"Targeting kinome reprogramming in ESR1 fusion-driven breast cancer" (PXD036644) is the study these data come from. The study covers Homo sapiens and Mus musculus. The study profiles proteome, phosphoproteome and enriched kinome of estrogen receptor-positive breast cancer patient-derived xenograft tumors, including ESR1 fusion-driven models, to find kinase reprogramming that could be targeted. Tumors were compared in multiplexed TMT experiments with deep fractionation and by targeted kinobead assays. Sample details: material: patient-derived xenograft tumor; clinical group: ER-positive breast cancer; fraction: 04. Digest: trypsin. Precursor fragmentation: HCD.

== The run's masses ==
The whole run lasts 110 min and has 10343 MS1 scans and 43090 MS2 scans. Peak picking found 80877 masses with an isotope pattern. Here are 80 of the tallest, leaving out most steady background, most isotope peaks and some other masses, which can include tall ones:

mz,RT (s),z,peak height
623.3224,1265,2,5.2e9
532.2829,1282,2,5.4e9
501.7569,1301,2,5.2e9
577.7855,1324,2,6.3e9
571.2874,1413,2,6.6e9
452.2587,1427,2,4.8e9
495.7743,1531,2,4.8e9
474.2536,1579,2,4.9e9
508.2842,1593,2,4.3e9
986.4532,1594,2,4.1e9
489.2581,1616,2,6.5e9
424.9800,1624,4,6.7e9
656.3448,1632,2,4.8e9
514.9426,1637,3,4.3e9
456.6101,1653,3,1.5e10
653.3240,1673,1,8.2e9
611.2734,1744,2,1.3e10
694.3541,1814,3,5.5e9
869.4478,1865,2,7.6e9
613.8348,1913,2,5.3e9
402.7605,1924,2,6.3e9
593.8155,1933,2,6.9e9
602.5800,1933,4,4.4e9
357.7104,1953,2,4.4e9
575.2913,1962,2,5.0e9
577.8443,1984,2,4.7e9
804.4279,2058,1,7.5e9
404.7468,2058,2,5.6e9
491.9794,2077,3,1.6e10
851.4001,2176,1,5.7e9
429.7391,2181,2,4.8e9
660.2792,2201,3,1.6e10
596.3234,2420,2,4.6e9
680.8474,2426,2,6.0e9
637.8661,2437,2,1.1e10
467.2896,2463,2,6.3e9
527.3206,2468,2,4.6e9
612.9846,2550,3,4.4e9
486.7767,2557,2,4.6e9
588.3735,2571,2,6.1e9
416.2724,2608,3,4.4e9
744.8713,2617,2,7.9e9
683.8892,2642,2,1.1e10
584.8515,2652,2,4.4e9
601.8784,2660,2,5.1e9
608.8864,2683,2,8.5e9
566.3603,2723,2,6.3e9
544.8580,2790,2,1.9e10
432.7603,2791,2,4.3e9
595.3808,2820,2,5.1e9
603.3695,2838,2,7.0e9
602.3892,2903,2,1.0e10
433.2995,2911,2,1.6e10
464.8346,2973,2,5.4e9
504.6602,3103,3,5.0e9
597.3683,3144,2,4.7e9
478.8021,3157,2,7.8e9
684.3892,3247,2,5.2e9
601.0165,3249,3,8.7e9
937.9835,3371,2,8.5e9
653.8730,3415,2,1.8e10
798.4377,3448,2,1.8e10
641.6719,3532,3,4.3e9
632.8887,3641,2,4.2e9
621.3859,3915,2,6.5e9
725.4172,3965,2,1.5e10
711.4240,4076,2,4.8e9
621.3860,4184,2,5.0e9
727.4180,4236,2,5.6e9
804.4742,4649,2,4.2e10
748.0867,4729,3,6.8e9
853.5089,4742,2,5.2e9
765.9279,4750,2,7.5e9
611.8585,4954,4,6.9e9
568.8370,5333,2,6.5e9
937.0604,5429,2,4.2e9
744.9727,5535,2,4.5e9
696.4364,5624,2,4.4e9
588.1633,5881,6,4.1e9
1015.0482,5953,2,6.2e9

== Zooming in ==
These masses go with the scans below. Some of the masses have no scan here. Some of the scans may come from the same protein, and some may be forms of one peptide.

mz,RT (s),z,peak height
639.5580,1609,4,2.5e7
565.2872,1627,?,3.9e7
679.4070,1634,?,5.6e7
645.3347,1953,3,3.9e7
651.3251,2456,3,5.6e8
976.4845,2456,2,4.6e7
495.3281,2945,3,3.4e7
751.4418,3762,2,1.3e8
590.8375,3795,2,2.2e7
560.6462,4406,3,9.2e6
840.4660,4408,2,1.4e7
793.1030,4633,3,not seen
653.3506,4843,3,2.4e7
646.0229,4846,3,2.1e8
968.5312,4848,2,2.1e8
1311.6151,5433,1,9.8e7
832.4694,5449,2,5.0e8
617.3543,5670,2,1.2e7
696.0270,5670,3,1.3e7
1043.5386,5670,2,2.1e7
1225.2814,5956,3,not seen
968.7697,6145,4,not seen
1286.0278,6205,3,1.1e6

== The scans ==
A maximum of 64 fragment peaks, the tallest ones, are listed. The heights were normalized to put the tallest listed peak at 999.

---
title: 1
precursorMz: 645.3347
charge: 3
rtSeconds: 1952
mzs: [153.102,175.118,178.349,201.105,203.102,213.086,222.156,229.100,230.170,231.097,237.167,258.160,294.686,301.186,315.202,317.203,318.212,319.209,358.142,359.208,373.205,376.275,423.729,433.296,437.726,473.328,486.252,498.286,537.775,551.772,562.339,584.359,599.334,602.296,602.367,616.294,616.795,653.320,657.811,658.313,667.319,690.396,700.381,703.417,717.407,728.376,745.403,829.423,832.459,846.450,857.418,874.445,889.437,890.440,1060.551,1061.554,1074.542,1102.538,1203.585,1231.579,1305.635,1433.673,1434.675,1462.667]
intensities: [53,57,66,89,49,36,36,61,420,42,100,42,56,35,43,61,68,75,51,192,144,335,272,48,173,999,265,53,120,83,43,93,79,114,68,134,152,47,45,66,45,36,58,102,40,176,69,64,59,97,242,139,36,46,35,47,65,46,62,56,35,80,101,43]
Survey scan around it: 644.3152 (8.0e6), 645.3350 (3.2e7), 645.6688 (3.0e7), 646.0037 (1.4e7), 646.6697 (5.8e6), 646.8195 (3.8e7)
Candidate sequences:
* [+229.1629]-ERTEEPMETEPK[+229.1629] [99%]
From: Chromodomain-helicase-DNA-binding protein 4 (CHD4, Q14839, Homo sapiens)
Fragment ions: {"376.275": "y1", "473.328": "y2", "237.167": "y2++", "602.367": "y3", "703.417": "y4", "832.459": "y5", "1060.551": "y7", "359.208": "b1", "258.160": "b2++", "745.403": "b4", "373.205": "b4++", "874.445": "b5", "437.726": "b5++", "486.252": "b6++", "1102.538": "b7", "551.772": "b7++", "1231.579": "b8", "616.294": "b8++", "584.359": "y3-H2O", "498.286": "b2-NH3", "599.334": "b3-NH3", "728.376": "b4-NH3", "857.418": "b5-NH3", "657.811": "b9-H2O++", "717.407": "a4", "846.450": "a5", "1074.542": "a7", "1203.585": "a8", "201.105": "int PM-CO", "203.102": "int TE-CO", "213.086": "int TE-H2O", "229.100": "int PM", "231.097": "int TE", "358.142": "int EPM", "230.170": "cleaved tag", "616.795": "b8++ 13C", "658.313": "b9-H2O++ 13C"}

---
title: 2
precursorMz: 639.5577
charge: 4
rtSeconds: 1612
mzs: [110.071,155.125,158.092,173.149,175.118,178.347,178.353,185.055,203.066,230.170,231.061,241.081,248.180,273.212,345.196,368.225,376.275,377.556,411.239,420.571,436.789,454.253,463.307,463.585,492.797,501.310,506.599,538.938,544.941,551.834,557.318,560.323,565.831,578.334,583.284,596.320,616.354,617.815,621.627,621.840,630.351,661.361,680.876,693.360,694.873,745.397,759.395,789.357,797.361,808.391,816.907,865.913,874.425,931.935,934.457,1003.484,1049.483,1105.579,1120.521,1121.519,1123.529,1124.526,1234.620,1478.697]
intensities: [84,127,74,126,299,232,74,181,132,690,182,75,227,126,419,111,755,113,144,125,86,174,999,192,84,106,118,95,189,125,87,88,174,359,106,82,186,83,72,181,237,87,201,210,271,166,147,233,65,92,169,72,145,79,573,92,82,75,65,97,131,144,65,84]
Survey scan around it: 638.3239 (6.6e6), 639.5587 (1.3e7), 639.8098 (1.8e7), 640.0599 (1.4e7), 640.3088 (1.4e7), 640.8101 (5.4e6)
Candidate sequences:
* [+229.1629]-RK[+229.1629]EEEEEEDDDDDSK[+229.1629] [99%]
From: Chromodomain-helicase-DNA-binding protein 4 (CHD4, Q14839, Homo sapiens)
Fragment ions: {"376.275": "y1", "463.307": "y2", "578.334": "y3", "693.360": "y4", "808.391": "y5", "436.789": "b3++", "501.310": "b4++", "565.831": "b5++", "377.556": "b5+++", "630.351": "b6++", "420.571": "b6+++", "694.873": "b7++", "463.585": "b7+++", "759.395": "b8++", "506.599": "b8+++", "816.907": "b9++", "544.941": "b9+++", "874.425": "b10++", "583.284": "b10+++", "931.935": "b11++", "621.627": "b11+++", "560.323": "y3-H2O", "492.797": "b4-NH3++", "557.318": "b5-NH3++", "621.840": "b6-NH3++", "865.913": "b10-NH3++", "185.055": "int DS-H2O", "203.066": "int DS", "231.061": "int DD", "745.397": "int K[+229.1629]EEE", "230.170": "cleaved tag"}

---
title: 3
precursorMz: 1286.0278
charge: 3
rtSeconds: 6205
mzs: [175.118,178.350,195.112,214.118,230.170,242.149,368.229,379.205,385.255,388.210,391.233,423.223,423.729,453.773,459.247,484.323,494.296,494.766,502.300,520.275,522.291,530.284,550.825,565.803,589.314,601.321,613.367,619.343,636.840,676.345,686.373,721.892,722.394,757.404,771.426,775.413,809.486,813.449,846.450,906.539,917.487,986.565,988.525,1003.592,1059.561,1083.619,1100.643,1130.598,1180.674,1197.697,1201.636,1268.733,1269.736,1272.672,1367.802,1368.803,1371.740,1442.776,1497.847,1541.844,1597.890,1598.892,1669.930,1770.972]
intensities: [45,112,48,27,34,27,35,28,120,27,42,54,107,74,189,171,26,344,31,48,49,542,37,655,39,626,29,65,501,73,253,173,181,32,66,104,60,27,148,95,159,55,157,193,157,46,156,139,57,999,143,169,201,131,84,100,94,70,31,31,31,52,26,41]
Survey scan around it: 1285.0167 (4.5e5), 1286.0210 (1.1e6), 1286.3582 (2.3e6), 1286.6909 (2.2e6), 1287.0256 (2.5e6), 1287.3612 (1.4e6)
Candidate sequences:
* [+229.1629]-GSSGASVAAAAAAAVAVVESMVTATEVAPPPPPVEVPIR [99%]
From: Chromodomain-helicase-DNA-binding protein 4 (CHD4, Q14839, Homo sapiens)
Fragment ions: {"175.118": "y1", "385.255": "y3", "484.323": "y4", "613.367": "y5", "809.486": "y7", "906.539": "y8", "453.773": "y8++", "1003.592": "y9", "502.300": "y9++", "1100.643": "y10", "550.825": "y10++", "1197.697": "y11", "1268.733": "y12", "1367.802": "y13", "1597.890": "y15", "589.314": "b5", "676.345": "b6", "775.413": "b7", "846.450": "b8", "917.487": "b9", "988.525": "b10", "1059.561": "b11", "1130.598": "b12", "1201.636": "b13", "1272.672": "b14", "1371.740": "b15", "1442.776": "b16", "1541.844": "b17", "368.229": "y3-NH3", "986.565": "y9-NH3", "1083.619": "y10-NH3", "1180.674": "y11-NH3", "757.404": "b7-H2O", "195.112": "int PP", "214.118": "int AAA", "242.149": "int VAA", "391.233": "int PPPV", "423.223": "int PPVE", "520.275": "int PPPVE", "522.291": "int PPVEV", "619.343": "int PPPVEV", "230.170": "cleaved tag", "1269.736": "y12 13C", "1368.803": "y13 13C", "1598.892": "y15 13C"}

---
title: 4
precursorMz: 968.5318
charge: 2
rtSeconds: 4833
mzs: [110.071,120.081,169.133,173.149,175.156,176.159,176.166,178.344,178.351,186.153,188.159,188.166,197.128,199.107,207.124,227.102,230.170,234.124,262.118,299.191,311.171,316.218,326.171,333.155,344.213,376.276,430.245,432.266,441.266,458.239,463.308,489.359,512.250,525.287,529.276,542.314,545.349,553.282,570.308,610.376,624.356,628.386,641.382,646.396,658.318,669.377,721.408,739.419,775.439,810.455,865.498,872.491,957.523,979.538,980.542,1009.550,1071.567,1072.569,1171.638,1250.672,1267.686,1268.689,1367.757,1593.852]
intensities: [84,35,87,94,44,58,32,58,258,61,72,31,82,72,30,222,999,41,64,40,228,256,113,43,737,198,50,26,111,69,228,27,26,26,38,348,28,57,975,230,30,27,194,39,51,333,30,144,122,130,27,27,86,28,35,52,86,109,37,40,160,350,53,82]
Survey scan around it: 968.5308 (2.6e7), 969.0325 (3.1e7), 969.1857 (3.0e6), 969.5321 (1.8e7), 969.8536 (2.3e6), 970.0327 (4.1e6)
Candidate sequences:
* [+229.1629]-NPEVPVNFAEFSK[+229.1629] [99%]
From: High mobility group protein B3 (HMGB3, O15347, Homo sapiens)
Fragment ions: {"376.276": "y1", "463.308": "y2", "610.376": "y3", "739.419": "y4", "810.455": "y5", "957.523": "y6", "1071.567": "y7", "1267.686": "y9", "344.213": "b1", "441.266": "b2", "570.308": "b3", "669.377": "b4", "865.498": "b6", "979.538": "b7", "721.408": "y4-H2O", "1250.672": "y9-NH3", "553.282": "b3-NH3", "316.218": "a1", "542.314": "a3", "641.382": "a4", "169.133": "int VP-CO", "197.128": "int VP", "199.107": "int PE-CO", "227.102": "int PE", "234.124": "int NF-CO", "262.118": "int NF", "311.171": "int PVN", "326.171": "int PEV", "333.155": "int NFA", "458.239": "int PVNF", "529.276": "int PVNFA", "658.318": "int PVNFAE", "120.081": "imm. F", "230.170": "cleaved tag", "1072.569": "y7 13C"}

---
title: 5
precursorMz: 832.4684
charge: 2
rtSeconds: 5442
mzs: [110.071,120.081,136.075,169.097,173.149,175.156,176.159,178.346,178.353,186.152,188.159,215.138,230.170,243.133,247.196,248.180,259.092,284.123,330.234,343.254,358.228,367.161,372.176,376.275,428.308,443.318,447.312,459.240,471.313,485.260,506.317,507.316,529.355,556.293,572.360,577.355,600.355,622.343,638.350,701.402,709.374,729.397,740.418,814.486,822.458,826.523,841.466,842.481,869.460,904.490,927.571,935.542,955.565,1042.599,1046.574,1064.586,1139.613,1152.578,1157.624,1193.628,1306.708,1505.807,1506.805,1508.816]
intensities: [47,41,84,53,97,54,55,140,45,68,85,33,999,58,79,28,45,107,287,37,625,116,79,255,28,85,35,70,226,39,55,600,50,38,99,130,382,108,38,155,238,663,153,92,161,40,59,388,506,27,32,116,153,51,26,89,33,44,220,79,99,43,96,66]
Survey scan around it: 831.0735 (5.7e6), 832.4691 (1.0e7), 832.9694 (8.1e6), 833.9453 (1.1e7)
Candidate sequences:
* [+229.1629]-QLEELLSDMK[+229.1629] [99%]
From: Chromodomain-helicase-DNA-binding protein 4 (CHD4, Q14839, Homo sapiens) (or a close relative)
Fragment ions: {"376.275": "y1", "507.316": "y2", "622.343": "y3", "709.374": "y4", "822.458": "y5", "935.542": "y6", "1064.586": "y7", "1193.628": "y8", "1306.708": "y9", "358.228": "b1", "471.313": "b2", "600.355": "b3", "729.397": "b4", "842.481": "b5", "955.565": "b6", "1042.599": "b7", "1157.624": "b8", "1046.574": "y7-H2O", "1139.613": "b8-H2O", "330.234": "a1", "443.318": "a2", "572.360": "a3", "701.402": "a4", "814.486": "a5", "927.571": "a6", "215.138": "int LE-CO", "243.133": "int LE", "259.092": "int EE", "372.176": "int LEE", "485.260": "int LEEL", "230.170": "cleaved tag"}

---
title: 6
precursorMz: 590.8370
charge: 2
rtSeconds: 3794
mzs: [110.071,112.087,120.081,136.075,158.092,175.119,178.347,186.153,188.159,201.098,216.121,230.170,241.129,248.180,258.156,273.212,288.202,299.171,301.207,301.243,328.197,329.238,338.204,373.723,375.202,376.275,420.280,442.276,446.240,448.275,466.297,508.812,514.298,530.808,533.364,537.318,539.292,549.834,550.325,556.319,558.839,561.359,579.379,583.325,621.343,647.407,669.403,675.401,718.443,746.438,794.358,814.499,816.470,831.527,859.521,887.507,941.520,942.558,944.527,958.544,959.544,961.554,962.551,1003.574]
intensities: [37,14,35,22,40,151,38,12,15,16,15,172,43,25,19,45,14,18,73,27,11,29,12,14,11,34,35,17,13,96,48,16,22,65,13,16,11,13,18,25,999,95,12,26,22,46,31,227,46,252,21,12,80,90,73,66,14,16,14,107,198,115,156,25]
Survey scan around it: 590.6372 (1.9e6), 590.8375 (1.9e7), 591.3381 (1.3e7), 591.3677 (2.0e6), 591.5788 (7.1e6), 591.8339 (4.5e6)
Candidate sequences:
* [+229.1629]-AFLNAIM[+15.9949]R [99%]
From: Chromodomain-helicase-DNA-binding protein 4 (CHD4, Q14839, Homo sapiens) (or a close relative)
Fragment ions: {"175.119": "y1", "301.207": "b1", "448.275": "b2", "561.359": "b3", "675.401": "b4", "746.438": "b5", "859.521": "b6", "158.092": "y1-NH3", "258.156": "y2-CH4SO", "442.276": "y4-CH4SO", "556.319": "y5-CH4SO", "669.403": "y6-CH4SO", "816.470": "y7-CH4SO", "942.558": "b7-CH4SO", "273.212": "a1", "420.280": "a2", "533.364": "a3", "647.407": "a4", "718.443": "a5", "831.527": "a6", "558.839": "prec-CH4SO++", "299.171": "int LNA", "375.202": "int FLN", "446.240": "int FLNA", "112.087": "imm. R-NH3", "120.081": "imm. F", "230.170": "cleaved tag"}

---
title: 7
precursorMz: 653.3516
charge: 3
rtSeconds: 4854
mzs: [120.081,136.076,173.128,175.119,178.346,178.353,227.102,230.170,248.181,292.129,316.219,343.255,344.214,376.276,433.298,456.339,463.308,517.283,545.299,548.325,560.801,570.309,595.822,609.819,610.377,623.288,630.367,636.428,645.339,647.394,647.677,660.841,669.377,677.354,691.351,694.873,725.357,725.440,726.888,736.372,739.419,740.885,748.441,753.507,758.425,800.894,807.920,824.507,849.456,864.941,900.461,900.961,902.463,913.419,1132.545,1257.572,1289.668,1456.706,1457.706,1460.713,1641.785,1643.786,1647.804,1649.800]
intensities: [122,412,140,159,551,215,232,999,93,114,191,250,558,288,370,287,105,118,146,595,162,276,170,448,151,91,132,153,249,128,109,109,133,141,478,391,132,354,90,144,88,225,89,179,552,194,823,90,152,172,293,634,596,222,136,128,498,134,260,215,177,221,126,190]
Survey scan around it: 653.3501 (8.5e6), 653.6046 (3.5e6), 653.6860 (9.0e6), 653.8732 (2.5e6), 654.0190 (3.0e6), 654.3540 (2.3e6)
Against scan 4, the neutral mass is about 21.98 Da heavier. The peaks in common include that scan's b1, b3, b4, y1, y2 and y3. Moved by the same mass: that scan's y9 to 1289.668.
Candidate sequences:
* [+229.1629]-NPEVPVNFAEFSK[+229.1629] with a sodium ion in place of a proton (+21.982 Da); the site is not settled [90%]
From: High mobility group protein B3 (HMGB3, O15347, Homo sapiens)
Fragment ions: {"376.276": "y1", "463.308": "y2", "610.377": "y3", "1289.668": "y9", "645.339": "y9++", "694.873": "y10++", "807.920": "y12++", "344.214": "b1", "570.309": "b3", "669.377": "b4", "316.219": "a1", "647.677": "prec-NH3+++", "120.081": "imm. F", "230.170": "cleaved tag"}

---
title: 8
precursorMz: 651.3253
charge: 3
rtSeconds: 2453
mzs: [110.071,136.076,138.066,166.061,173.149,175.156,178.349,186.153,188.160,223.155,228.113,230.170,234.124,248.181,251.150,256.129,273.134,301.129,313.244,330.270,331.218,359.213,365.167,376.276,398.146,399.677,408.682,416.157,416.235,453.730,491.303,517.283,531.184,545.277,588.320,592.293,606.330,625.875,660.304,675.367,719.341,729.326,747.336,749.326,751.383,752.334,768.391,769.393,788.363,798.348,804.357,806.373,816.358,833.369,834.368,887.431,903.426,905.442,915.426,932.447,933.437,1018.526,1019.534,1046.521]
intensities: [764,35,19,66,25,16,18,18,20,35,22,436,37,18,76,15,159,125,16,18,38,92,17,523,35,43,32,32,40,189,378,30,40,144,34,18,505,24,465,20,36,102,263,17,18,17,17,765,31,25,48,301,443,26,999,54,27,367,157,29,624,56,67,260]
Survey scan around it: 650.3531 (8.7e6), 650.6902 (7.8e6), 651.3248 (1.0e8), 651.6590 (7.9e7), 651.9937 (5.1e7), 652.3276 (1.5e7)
Candidate sequences:
* [+229.1629]-EGEDSSVIHYDDK[+229.1629] [99%]
From: Chromodomain-helicase-DNA-binding protein 4 (CHD4, Q14839, Homo sapiens)
Fragment ions: {"376.276": "y1", "491.303": "y2", "606.330": "y3", "769.393": "y4", "453.730": "y5++", "1019.534": "y6", "359.213": "b1", "416.235": "b2", "545.277": "b3", "660.304": "b4", "747.336": "b5", "834.368": "b6", "933.437": "b7", "1046.521": "b8", "592.293": "b9++", "588.320": "y3-H2O", "751.383": "y4-H2O", "729.326": "b5-H2O", "816.358": "b6-H2O", "915.426": "b7-H2O", "331.218": "a1", "517.283": "a3", "719.341": "a5", "806.373": "a6", "905.442": "a7", "1018.526": "a8", "223.155": "int IH-CO", "251.150": "int IH", "273.134": "int HY-CO", "301.129": "int HY", "416.157": "int HYD", "531.184": "int HYDD", "110.071": "imm. H", "136.076": "imm. Y", "230.170": "cleaved tag"}

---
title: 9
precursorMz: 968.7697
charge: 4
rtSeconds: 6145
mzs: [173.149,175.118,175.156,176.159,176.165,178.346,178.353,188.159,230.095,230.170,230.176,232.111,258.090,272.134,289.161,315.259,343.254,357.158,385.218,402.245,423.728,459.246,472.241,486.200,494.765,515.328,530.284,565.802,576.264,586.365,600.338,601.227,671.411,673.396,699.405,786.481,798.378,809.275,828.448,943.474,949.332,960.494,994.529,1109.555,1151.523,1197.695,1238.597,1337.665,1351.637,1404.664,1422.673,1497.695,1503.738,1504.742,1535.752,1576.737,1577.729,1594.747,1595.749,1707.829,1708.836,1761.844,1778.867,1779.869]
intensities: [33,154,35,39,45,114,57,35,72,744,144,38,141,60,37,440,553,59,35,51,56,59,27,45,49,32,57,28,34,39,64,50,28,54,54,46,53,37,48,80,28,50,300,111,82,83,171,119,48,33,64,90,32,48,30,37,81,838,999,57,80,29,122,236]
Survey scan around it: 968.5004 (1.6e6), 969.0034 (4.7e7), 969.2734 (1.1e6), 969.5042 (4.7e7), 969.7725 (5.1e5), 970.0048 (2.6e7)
Candidate sequences:
* [+229.1629]-GSSGASVAAAAAAAVAVVESM[+15.9949]VTATEVAPPPPPVEVPIR [60%]
* none of these [40%]
From: Chromodomain-helicase-DNA-binding protein 4 (CHD4, Q14839, Homo sapiens), if the peptide is right
Fragment ions: {"175.118": "y1", "1197.695": "y11", "828.448": "b8-H2O", "230.170": "cleaved tag"}

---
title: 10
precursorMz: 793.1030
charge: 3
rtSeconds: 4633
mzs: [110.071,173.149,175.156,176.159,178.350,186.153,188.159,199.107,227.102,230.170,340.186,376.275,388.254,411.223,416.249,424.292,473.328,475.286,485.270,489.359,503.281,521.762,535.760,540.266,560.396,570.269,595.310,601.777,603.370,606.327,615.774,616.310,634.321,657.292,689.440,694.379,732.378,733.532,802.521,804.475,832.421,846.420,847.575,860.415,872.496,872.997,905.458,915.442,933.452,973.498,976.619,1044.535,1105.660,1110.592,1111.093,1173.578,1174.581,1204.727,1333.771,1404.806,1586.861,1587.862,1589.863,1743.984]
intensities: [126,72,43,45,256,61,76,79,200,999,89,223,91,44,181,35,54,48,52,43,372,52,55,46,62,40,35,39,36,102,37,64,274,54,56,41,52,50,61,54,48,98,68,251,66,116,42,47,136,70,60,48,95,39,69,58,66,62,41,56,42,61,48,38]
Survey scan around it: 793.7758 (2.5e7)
Candidate sequences:
* [+229.1629]-WSMPELAEVEENK[+229.1629]K[+229.1629] [99%]
From: Chromodomain-helicase-DNA-binding protein 4 (CHD4, Q14839, Homo sapiens)
Fragment ions: {"376.275": "y1", "733.532": "y2", "847.575": "y3", "424.292": "y3++", "976.619": "y4", "1105.660": "y5", "1204.727": "y6", "1333.771": "y7", "1404.806": "y8", "1743.984": "y11", "872.496": "y11++", "416.249": "b1", "503.281": "b2", "634.321": "b3", "860.415": "b5", "973.498": "b6", "1044.535": "b7", "1173.578": "b8", "485.270": "b2-H2O", "616.310": "b3-H2O", "388.254": "a1", "475.286": "a2", "606.327": "a3", "832.421": "a5", "340.186": "int PEL", "411.223": "int PELA", "540.266": "int PELAE", "230.170": "cleaved tag", "872.997": "y11++ 13C", "1174.581": "b8 13C"}

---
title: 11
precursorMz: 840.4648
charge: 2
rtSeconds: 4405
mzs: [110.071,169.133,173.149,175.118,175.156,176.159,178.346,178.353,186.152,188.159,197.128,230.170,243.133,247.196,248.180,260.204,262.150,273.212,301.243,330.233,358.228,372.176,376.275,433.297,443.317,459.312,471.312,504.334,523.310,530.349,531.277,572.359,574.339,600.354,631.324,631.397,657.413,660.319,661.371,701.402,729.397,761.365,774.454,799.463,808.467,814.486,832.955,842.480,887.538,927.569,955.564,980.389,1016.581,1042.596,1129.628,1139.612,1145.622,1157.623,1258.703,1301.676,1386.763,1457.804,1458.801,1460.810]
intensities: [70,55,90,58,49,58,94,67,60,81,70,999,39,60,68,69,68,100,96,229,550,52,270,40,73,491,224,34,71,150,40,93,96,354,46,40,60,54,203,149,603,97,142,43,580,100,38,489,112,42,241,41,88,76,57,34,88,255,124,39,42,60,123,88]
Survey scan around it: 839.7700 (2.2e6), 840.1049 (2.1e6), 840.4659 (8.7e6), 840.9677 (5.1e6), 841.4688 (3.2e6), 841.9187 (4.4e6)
Compared with scan 5, the neutral mass is about 15.99 Da heavier. The peaks in common include scan 5's b2, b3, b4, b5, b6, b7, b8 and y1. Shifted by that mass: that scan's y2 to 523.310.
Candidate sequences:
* [+229.1629]-QLEELLSDM[+15.9949]K[+229.1629] [99%]
From: Chromodomain-helicase-DNA-binding protein 4 (CHD4, Q14839, Homo sapiens) (or a close relative)
Fragment ions: {"376.275": "y1", "523.310": "y2", "358.228": "b1", "471.312": "b2", "600.354": "b3", "729.397": "b4", "842.480": "b5", "955.564": "b6", "1042.596": "b7", "1157.623": "b8", "459.312": "y2-CH4SO", "574.339": "y3-CH4SO", "661.371": "y4-CH4SO", "774.454": "y5-CH4SO", "887.538": "y6-CH4SO", "1016.581": "y7-CH4SO", "1145.622": "y8-CH4SO", "1258.703": "y9-CH4SO", "1139.612": "b8-H2O", "330.233": "a1", "443.317": "a2", "572.359": "a3", "701.402": "a4", "814.486": "a5", "927.569": "a6", "1129.628": "a8", "808.467": "prec-CH4SO++", "372.176": "int LEE", "230.170": "cleaved tag"}

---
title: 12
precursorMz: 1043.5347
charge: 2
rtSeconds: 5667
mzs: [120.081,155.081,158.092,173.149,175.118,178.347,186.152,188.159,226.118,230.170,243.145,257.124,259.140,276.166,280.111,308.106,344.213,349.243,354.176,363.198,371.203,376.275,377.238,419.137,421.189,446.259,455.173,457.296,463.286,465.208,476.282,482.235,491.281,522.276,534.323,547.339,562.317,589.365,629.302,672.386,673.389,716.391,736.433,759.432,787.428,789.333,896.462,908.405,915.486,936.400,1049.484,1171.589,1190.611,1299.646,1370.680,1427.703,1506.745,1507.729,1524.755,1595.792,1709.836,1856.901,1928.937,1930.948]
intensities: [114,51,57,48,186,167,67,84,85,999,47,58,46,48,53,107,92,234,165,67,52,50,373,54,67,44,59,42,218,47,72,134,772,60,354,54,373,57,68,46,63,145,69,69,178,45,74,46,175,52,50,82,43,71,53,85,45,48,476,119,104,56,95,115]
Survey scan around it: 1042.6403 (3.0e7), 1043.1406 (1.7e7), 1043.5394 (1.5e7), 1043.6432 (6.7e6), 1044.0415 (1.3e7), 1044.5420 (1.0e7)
Candidate sequences:
* [+229.1629]-FNAPGAQQFC[+57.0215]FLLSTR [99%]
From: Chromodomain-helicase-DNA-binding protein 4 (CHD4, Q14839, Homo sapiens) (or a close relative)
Fragment ions: {"175.118": "y1", "276.166": "y2", "363.198": "y3", "476.282": "y4", "589.365": "y5", "736.433": "y6", "896.462": "y7", "1171.589": "y9", "1299.646": "y10", "1370.680": "y11", "1427.703": "y12", "1524.755": "y13", "1595.792": "y14", "1709.836": "y15", "377.238": "b1", "491.281": "b2", "562.317": "b3", "716.391": "b5", "787.428": "b6", "915.486": "b7", "1190.611": "b9", "158.092": "y1-NH3", "259.140": "y2-NH3", "1506.745": "y13-H2O", "1507.729": "y13-NH3", "349.243": "a1", "463.286": "a2", "534.323": "a3", "759.432": "a6", "155.081": "int PG", "226.118": "int APG", "257.124": "int QQ", "280.111": "int FC[+57.0215]-CO", "308.106": "int FC[+57.0215]", "354.176": "int PGAQ", "421.189": "int C[+57.0215]FL", "455.173": "int FC[+57.0215]F", "482.235": "int PGAQQ", "629.302": "int PGAQQF", "120.081": "imm. F", "230.170": "cleaved tag"}

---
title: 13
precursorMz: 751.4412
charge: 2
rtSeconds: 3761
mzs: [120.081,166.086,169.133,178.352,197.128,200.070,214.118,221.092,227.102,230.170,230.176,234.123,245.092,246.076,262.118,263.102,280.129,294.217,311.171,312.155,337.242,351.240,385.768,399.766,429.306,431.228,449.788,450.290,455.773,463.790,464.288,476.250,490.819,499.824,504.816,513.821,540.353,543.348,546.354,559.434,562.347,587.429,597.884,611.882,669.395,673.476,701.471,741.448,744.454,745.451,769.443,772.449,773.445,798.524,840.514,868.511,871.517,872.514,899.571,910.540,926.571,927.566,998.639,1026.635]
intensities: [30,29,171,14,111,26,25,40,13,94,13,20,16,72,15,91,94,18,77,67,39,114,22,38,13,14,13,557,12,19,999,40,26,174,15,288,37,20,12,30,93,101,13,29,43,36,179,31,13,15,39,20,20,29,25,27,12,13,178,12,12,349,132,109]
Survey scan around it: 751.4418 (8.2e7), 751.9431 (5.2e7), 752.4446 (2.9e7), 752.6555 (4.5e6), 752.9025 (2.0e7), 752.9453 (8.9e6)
Candidate sequences:
* [+229.1629]-K[+229.1629]NPEVPVNF [99%]
From: High mobility group protein B3 (HMGB3, O15347, Homo sapiens)
Fragment ions: {"166.086": "y1", "280.129": "y2", "476.250": "y4", "587.429": "b1", "701.471": "b2", "798.524": "b3", "927.566": "b4", "464.288": "b4++", "1026.635": "b5", "513.821": "b5++", "562.347": "b6++", "611.882": "b7++", "262.118": "y2-H2O", "263.102": "y2-NH3", "910.540": "b4-NH3", "455.773": "b4-NH3++", "504.816": "b5-H2O++", "559.434": "a1", "673.476": "a2", "899.571": "a4", "998.639": "a5", "169.133": "int VP-CO", "197.128": "int VP", "214.118": "int VN", "227.102": "int PE", "311.171": "int PVN", "120.081": "imm. F", "230.170": "cleaved tag"}

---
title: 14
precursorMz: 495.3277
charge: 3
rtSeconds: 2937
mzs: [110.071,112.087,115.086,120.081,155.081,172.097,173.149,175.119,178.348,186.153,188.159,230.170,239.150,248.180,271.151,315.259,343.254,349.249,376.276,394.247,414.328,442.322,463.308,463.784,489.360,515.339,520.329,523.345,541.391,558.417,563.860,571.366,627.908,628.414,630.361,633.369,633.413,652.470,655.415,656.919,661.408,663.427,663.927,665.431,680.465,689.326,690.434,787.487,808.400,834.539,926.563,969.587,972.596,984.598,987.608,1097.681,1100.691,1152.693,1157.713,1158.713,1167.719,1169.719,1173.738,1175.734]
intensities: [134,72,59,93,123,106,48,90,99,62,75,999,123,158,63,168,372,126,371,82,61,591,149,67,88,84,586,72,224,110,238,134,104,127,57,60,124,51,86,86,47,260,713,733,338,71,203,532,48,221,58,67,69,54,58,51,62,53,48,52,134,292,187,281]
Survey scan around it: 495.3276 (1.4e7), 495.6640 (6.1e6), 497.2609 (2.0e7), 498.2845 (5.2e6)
Candidate sequences:
* [+229.1629]-LVVRPGLGSK[+229.1629] [99%]
From: Chromodomain-helicase-DNA-binding protein 4 (CHD4, Q14839, Homo sapiens) (or a close relative)
Fragment ions: {"376.276": "y1", "463.308": "y2", "520.329": "y3", "633.413": "y4", "690.434": "y5", "787.487": "y6", "394.247": "y6++", "571.366": "y9++", "343.254": "b1", "442.322": "b2", "541.391": "b3", "349.249": "b4++", "926.563": "y7-NH3", "463.784": "y7-NH3++", "680.465": "b4-NH3", "834.539": "b6-NH3", "315.259": "a1", "414.328": "a2", "112.087": "imm. R-NH3", "230.170": "cleaved tag"}

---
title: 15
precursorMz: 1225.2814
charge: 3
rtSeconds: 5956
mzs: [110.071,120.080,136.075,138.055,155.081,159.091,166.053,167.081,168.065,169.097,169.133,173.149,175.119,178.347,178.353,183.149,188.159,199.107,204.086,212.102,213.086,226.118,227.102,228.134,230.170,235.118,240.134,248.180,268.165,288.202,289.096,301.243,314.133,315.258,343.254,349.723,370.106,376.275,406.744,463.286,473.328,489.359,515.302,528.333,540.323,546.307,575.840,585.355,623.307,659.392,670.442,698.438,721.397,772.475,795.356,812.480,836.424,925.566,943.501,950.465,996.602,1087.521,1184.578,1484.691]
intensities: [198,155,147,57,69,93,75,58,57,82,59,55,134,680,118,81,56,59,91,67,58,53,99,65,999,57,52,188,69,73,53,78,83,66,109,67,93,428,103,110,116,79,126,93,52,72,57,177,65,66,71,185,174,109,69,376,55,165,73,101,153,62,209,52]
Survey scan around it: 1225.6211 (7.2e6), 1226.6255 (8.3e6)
Candidate sequences:
* [+229.1629]-AGGLGINLATADTVIIYDSDWNPHNDIQAFSR [90%]
From: Chromodomain-helicase-DNA-binding protein 4 (CHD4, Q14839, Homo sapiens) (or a close relative)
Fragment ions: {"175.119": "y1", "721.397": "y6", "836.424": "y7", "950.465": "y8", "1087.521": "y9", "1184.578": "y10", "1484.691": "y12", "528.333": "b4", "585.355": "b5", "698.438": "b6", "812.480": "b7", "925.566": "b8", "996.602": "b9", "670.442": "a6", "228.134": "int GGL", "110.071": "imm. H", "120.080": "imm. F", "136.075": "imm. Y", "159.091": "imm. W", "230.170": "cleaved tag"}

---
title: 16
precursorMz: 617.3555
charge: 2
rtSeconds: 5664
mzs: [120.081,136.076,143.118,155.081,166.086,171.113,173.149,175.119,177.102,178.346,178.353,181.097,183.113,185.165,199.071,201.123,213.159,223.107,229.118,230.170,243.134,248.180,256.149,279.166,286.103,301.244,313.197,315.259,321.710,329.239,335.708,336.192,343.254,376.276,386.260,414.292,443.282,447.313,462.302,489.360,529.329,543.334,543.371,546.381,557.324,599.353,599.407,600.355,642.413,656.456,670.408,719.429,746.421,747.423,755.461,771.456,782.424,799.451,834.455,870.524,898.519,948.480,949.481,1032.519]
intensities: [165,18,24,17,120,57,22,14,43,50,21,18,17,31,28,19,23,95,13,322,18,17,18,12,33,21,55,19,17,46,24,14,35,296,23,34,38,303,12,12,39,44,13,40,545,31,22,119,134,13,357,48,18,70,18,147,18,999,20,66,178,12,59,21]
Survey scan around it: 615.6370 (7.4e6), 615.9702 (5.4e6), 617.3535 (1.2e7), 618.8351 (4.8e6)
Candidate sequences:
* [+229.1629]-VGGNIEVLGF [99%]
From: Chromodomain-helicase-DNA-binding protein 4 (CHD4, Q14839, Homo sapiens) (or a close relative)
Fragment ions: {"166.086": "y1", "223.107": "y2", "336.192": "y3", "329.239": "b1", "386.260": "b2", "443.282": "b3", "557.324": "b4", "670.408": "b5", "799.451": "b6", "898.519": "b7", "782.424": "b6-NH3", "301.244": "a1", "529.329": "a4", "642.413": "a5", "771.456": "a6", "870.524": "a7", "143.118": "int LG-CO", "171.113": "int LG", "185.165": "int VL-CO", "201.123": "int EV-CO", "213.159": "int VL", "229.118": "int EV", "243.134": "int IE", "120.081": "imm. F", "230.170": "cleaved tag"}

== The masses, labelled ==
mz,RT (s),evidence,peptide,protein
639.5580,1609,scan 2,[+229.1629]-RK[+229.1629]EEEEEEDDDDDSK[+229.1629],CHD4
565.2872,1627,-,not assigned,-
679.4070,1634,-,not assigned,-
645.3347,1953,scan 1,[+229.1629]-ERTEEPMETEPK[+229.1629],CHD4
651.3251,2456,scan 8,[+229.1629]-EGEDSSVIHYDDK[+229.1629],CHD4
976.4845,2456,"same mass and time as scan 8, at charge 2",[+229.1629]-EGEDSSVIHYDDK[+229.1629],CHD4
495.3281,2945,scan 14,[+229.1629]-LVVRPGLGSK[+229.1629],CHD4 (or a close relative)
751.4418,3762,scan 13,[+229.1629]-K[+229.1629]NPEVPVNF,HMGB3
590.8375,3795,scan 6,[+229.1629]-AFLNAIM[+15.9949]R,CHD4 (or a close relative)
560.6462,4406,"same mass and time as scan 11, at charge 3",[+229.1629]-QLEELLSDM[+15.9949]K[+229.1629],CHD4 (or a close relative)
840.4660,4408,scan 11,[+229.1629]-QLEELLSDM[+15.9949]K[+229.1629],CHD4 (or a close relative)
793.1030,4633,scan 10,[+229.1629]-WSMPELAEVEENK[+229.1629]K[+229.1629],CHD4
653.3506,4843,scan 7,[+229.1629]-NPEVPVNFAEFSK[+229.1629] with a sodium ion in place of a proton (+21.982 Da); the site is not settled,HMGB3
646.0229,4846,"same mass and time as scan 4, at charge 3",[+229.1629]-NPEVPVNFAEFSK[+229.1629],HMGB3
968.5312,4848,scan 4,[+229.1629]-NPEVPVNFAEFSK[+229.1629],HMGB3
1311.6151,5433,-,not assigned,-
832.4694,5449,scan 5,[+229.1629]-QLEELLSDMK[+229.1629],CHD4 (or a close relative)
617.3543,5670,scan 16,[+229.1629]-VGGNIEVLGF,CHD4 (or a close relative)
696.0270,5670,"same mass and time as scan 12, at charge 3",[+229.1629]-FNAPGAQQFC[+57.0215]FLLSTR,CHD4 (or a close relative)
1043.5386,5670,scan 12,[+229.1629]-FNAPGAQQFC[+57.0215]FLLSTR,CHD4 (or a close relative)
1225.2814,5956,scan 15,[+229.1629]-AGGLGINLATADTVIIYDSDWNPHNDIQAFSR,CHD4 (or a close relative)
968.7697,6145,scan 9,[+229.1629]-GSSGASVAAAAAAAVAVVESM[+15.9949]VTATEVAPPPPPVEVPIR (uncertain),"CHD4, if the peptide is right"
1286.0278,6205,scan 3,[+229.1629]-GSSGASVAAAAAAAVAVVESMVTATEVAPPPPPVEVPIR,CHD4

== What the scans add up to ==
- Scans 1, 2, 3, 5, 6, 8, 10, 11, 12, 14, 15 and 16: 11 peptides of Chromodomain-helicase-DNA-binding protein 4 (CHD4, Q14839, Homo sapiens). These scans cover residues 132-146, 220-258, 1112-1159, 1197-1206, 1240-1252, 1407-1416, 1423-1430, 1516-1529, 1625-1636 and 1856-1865 of its 1912 residues. 6 of the peptides could also come from a close relative. Scan 9 may belong here too.
- Scans 4, 7 and 13: 2 peptides of High mobility group protein B3 (HMGB3, O15347, Homo sapiens). These scans cover residues 30-43 of its 200 residues.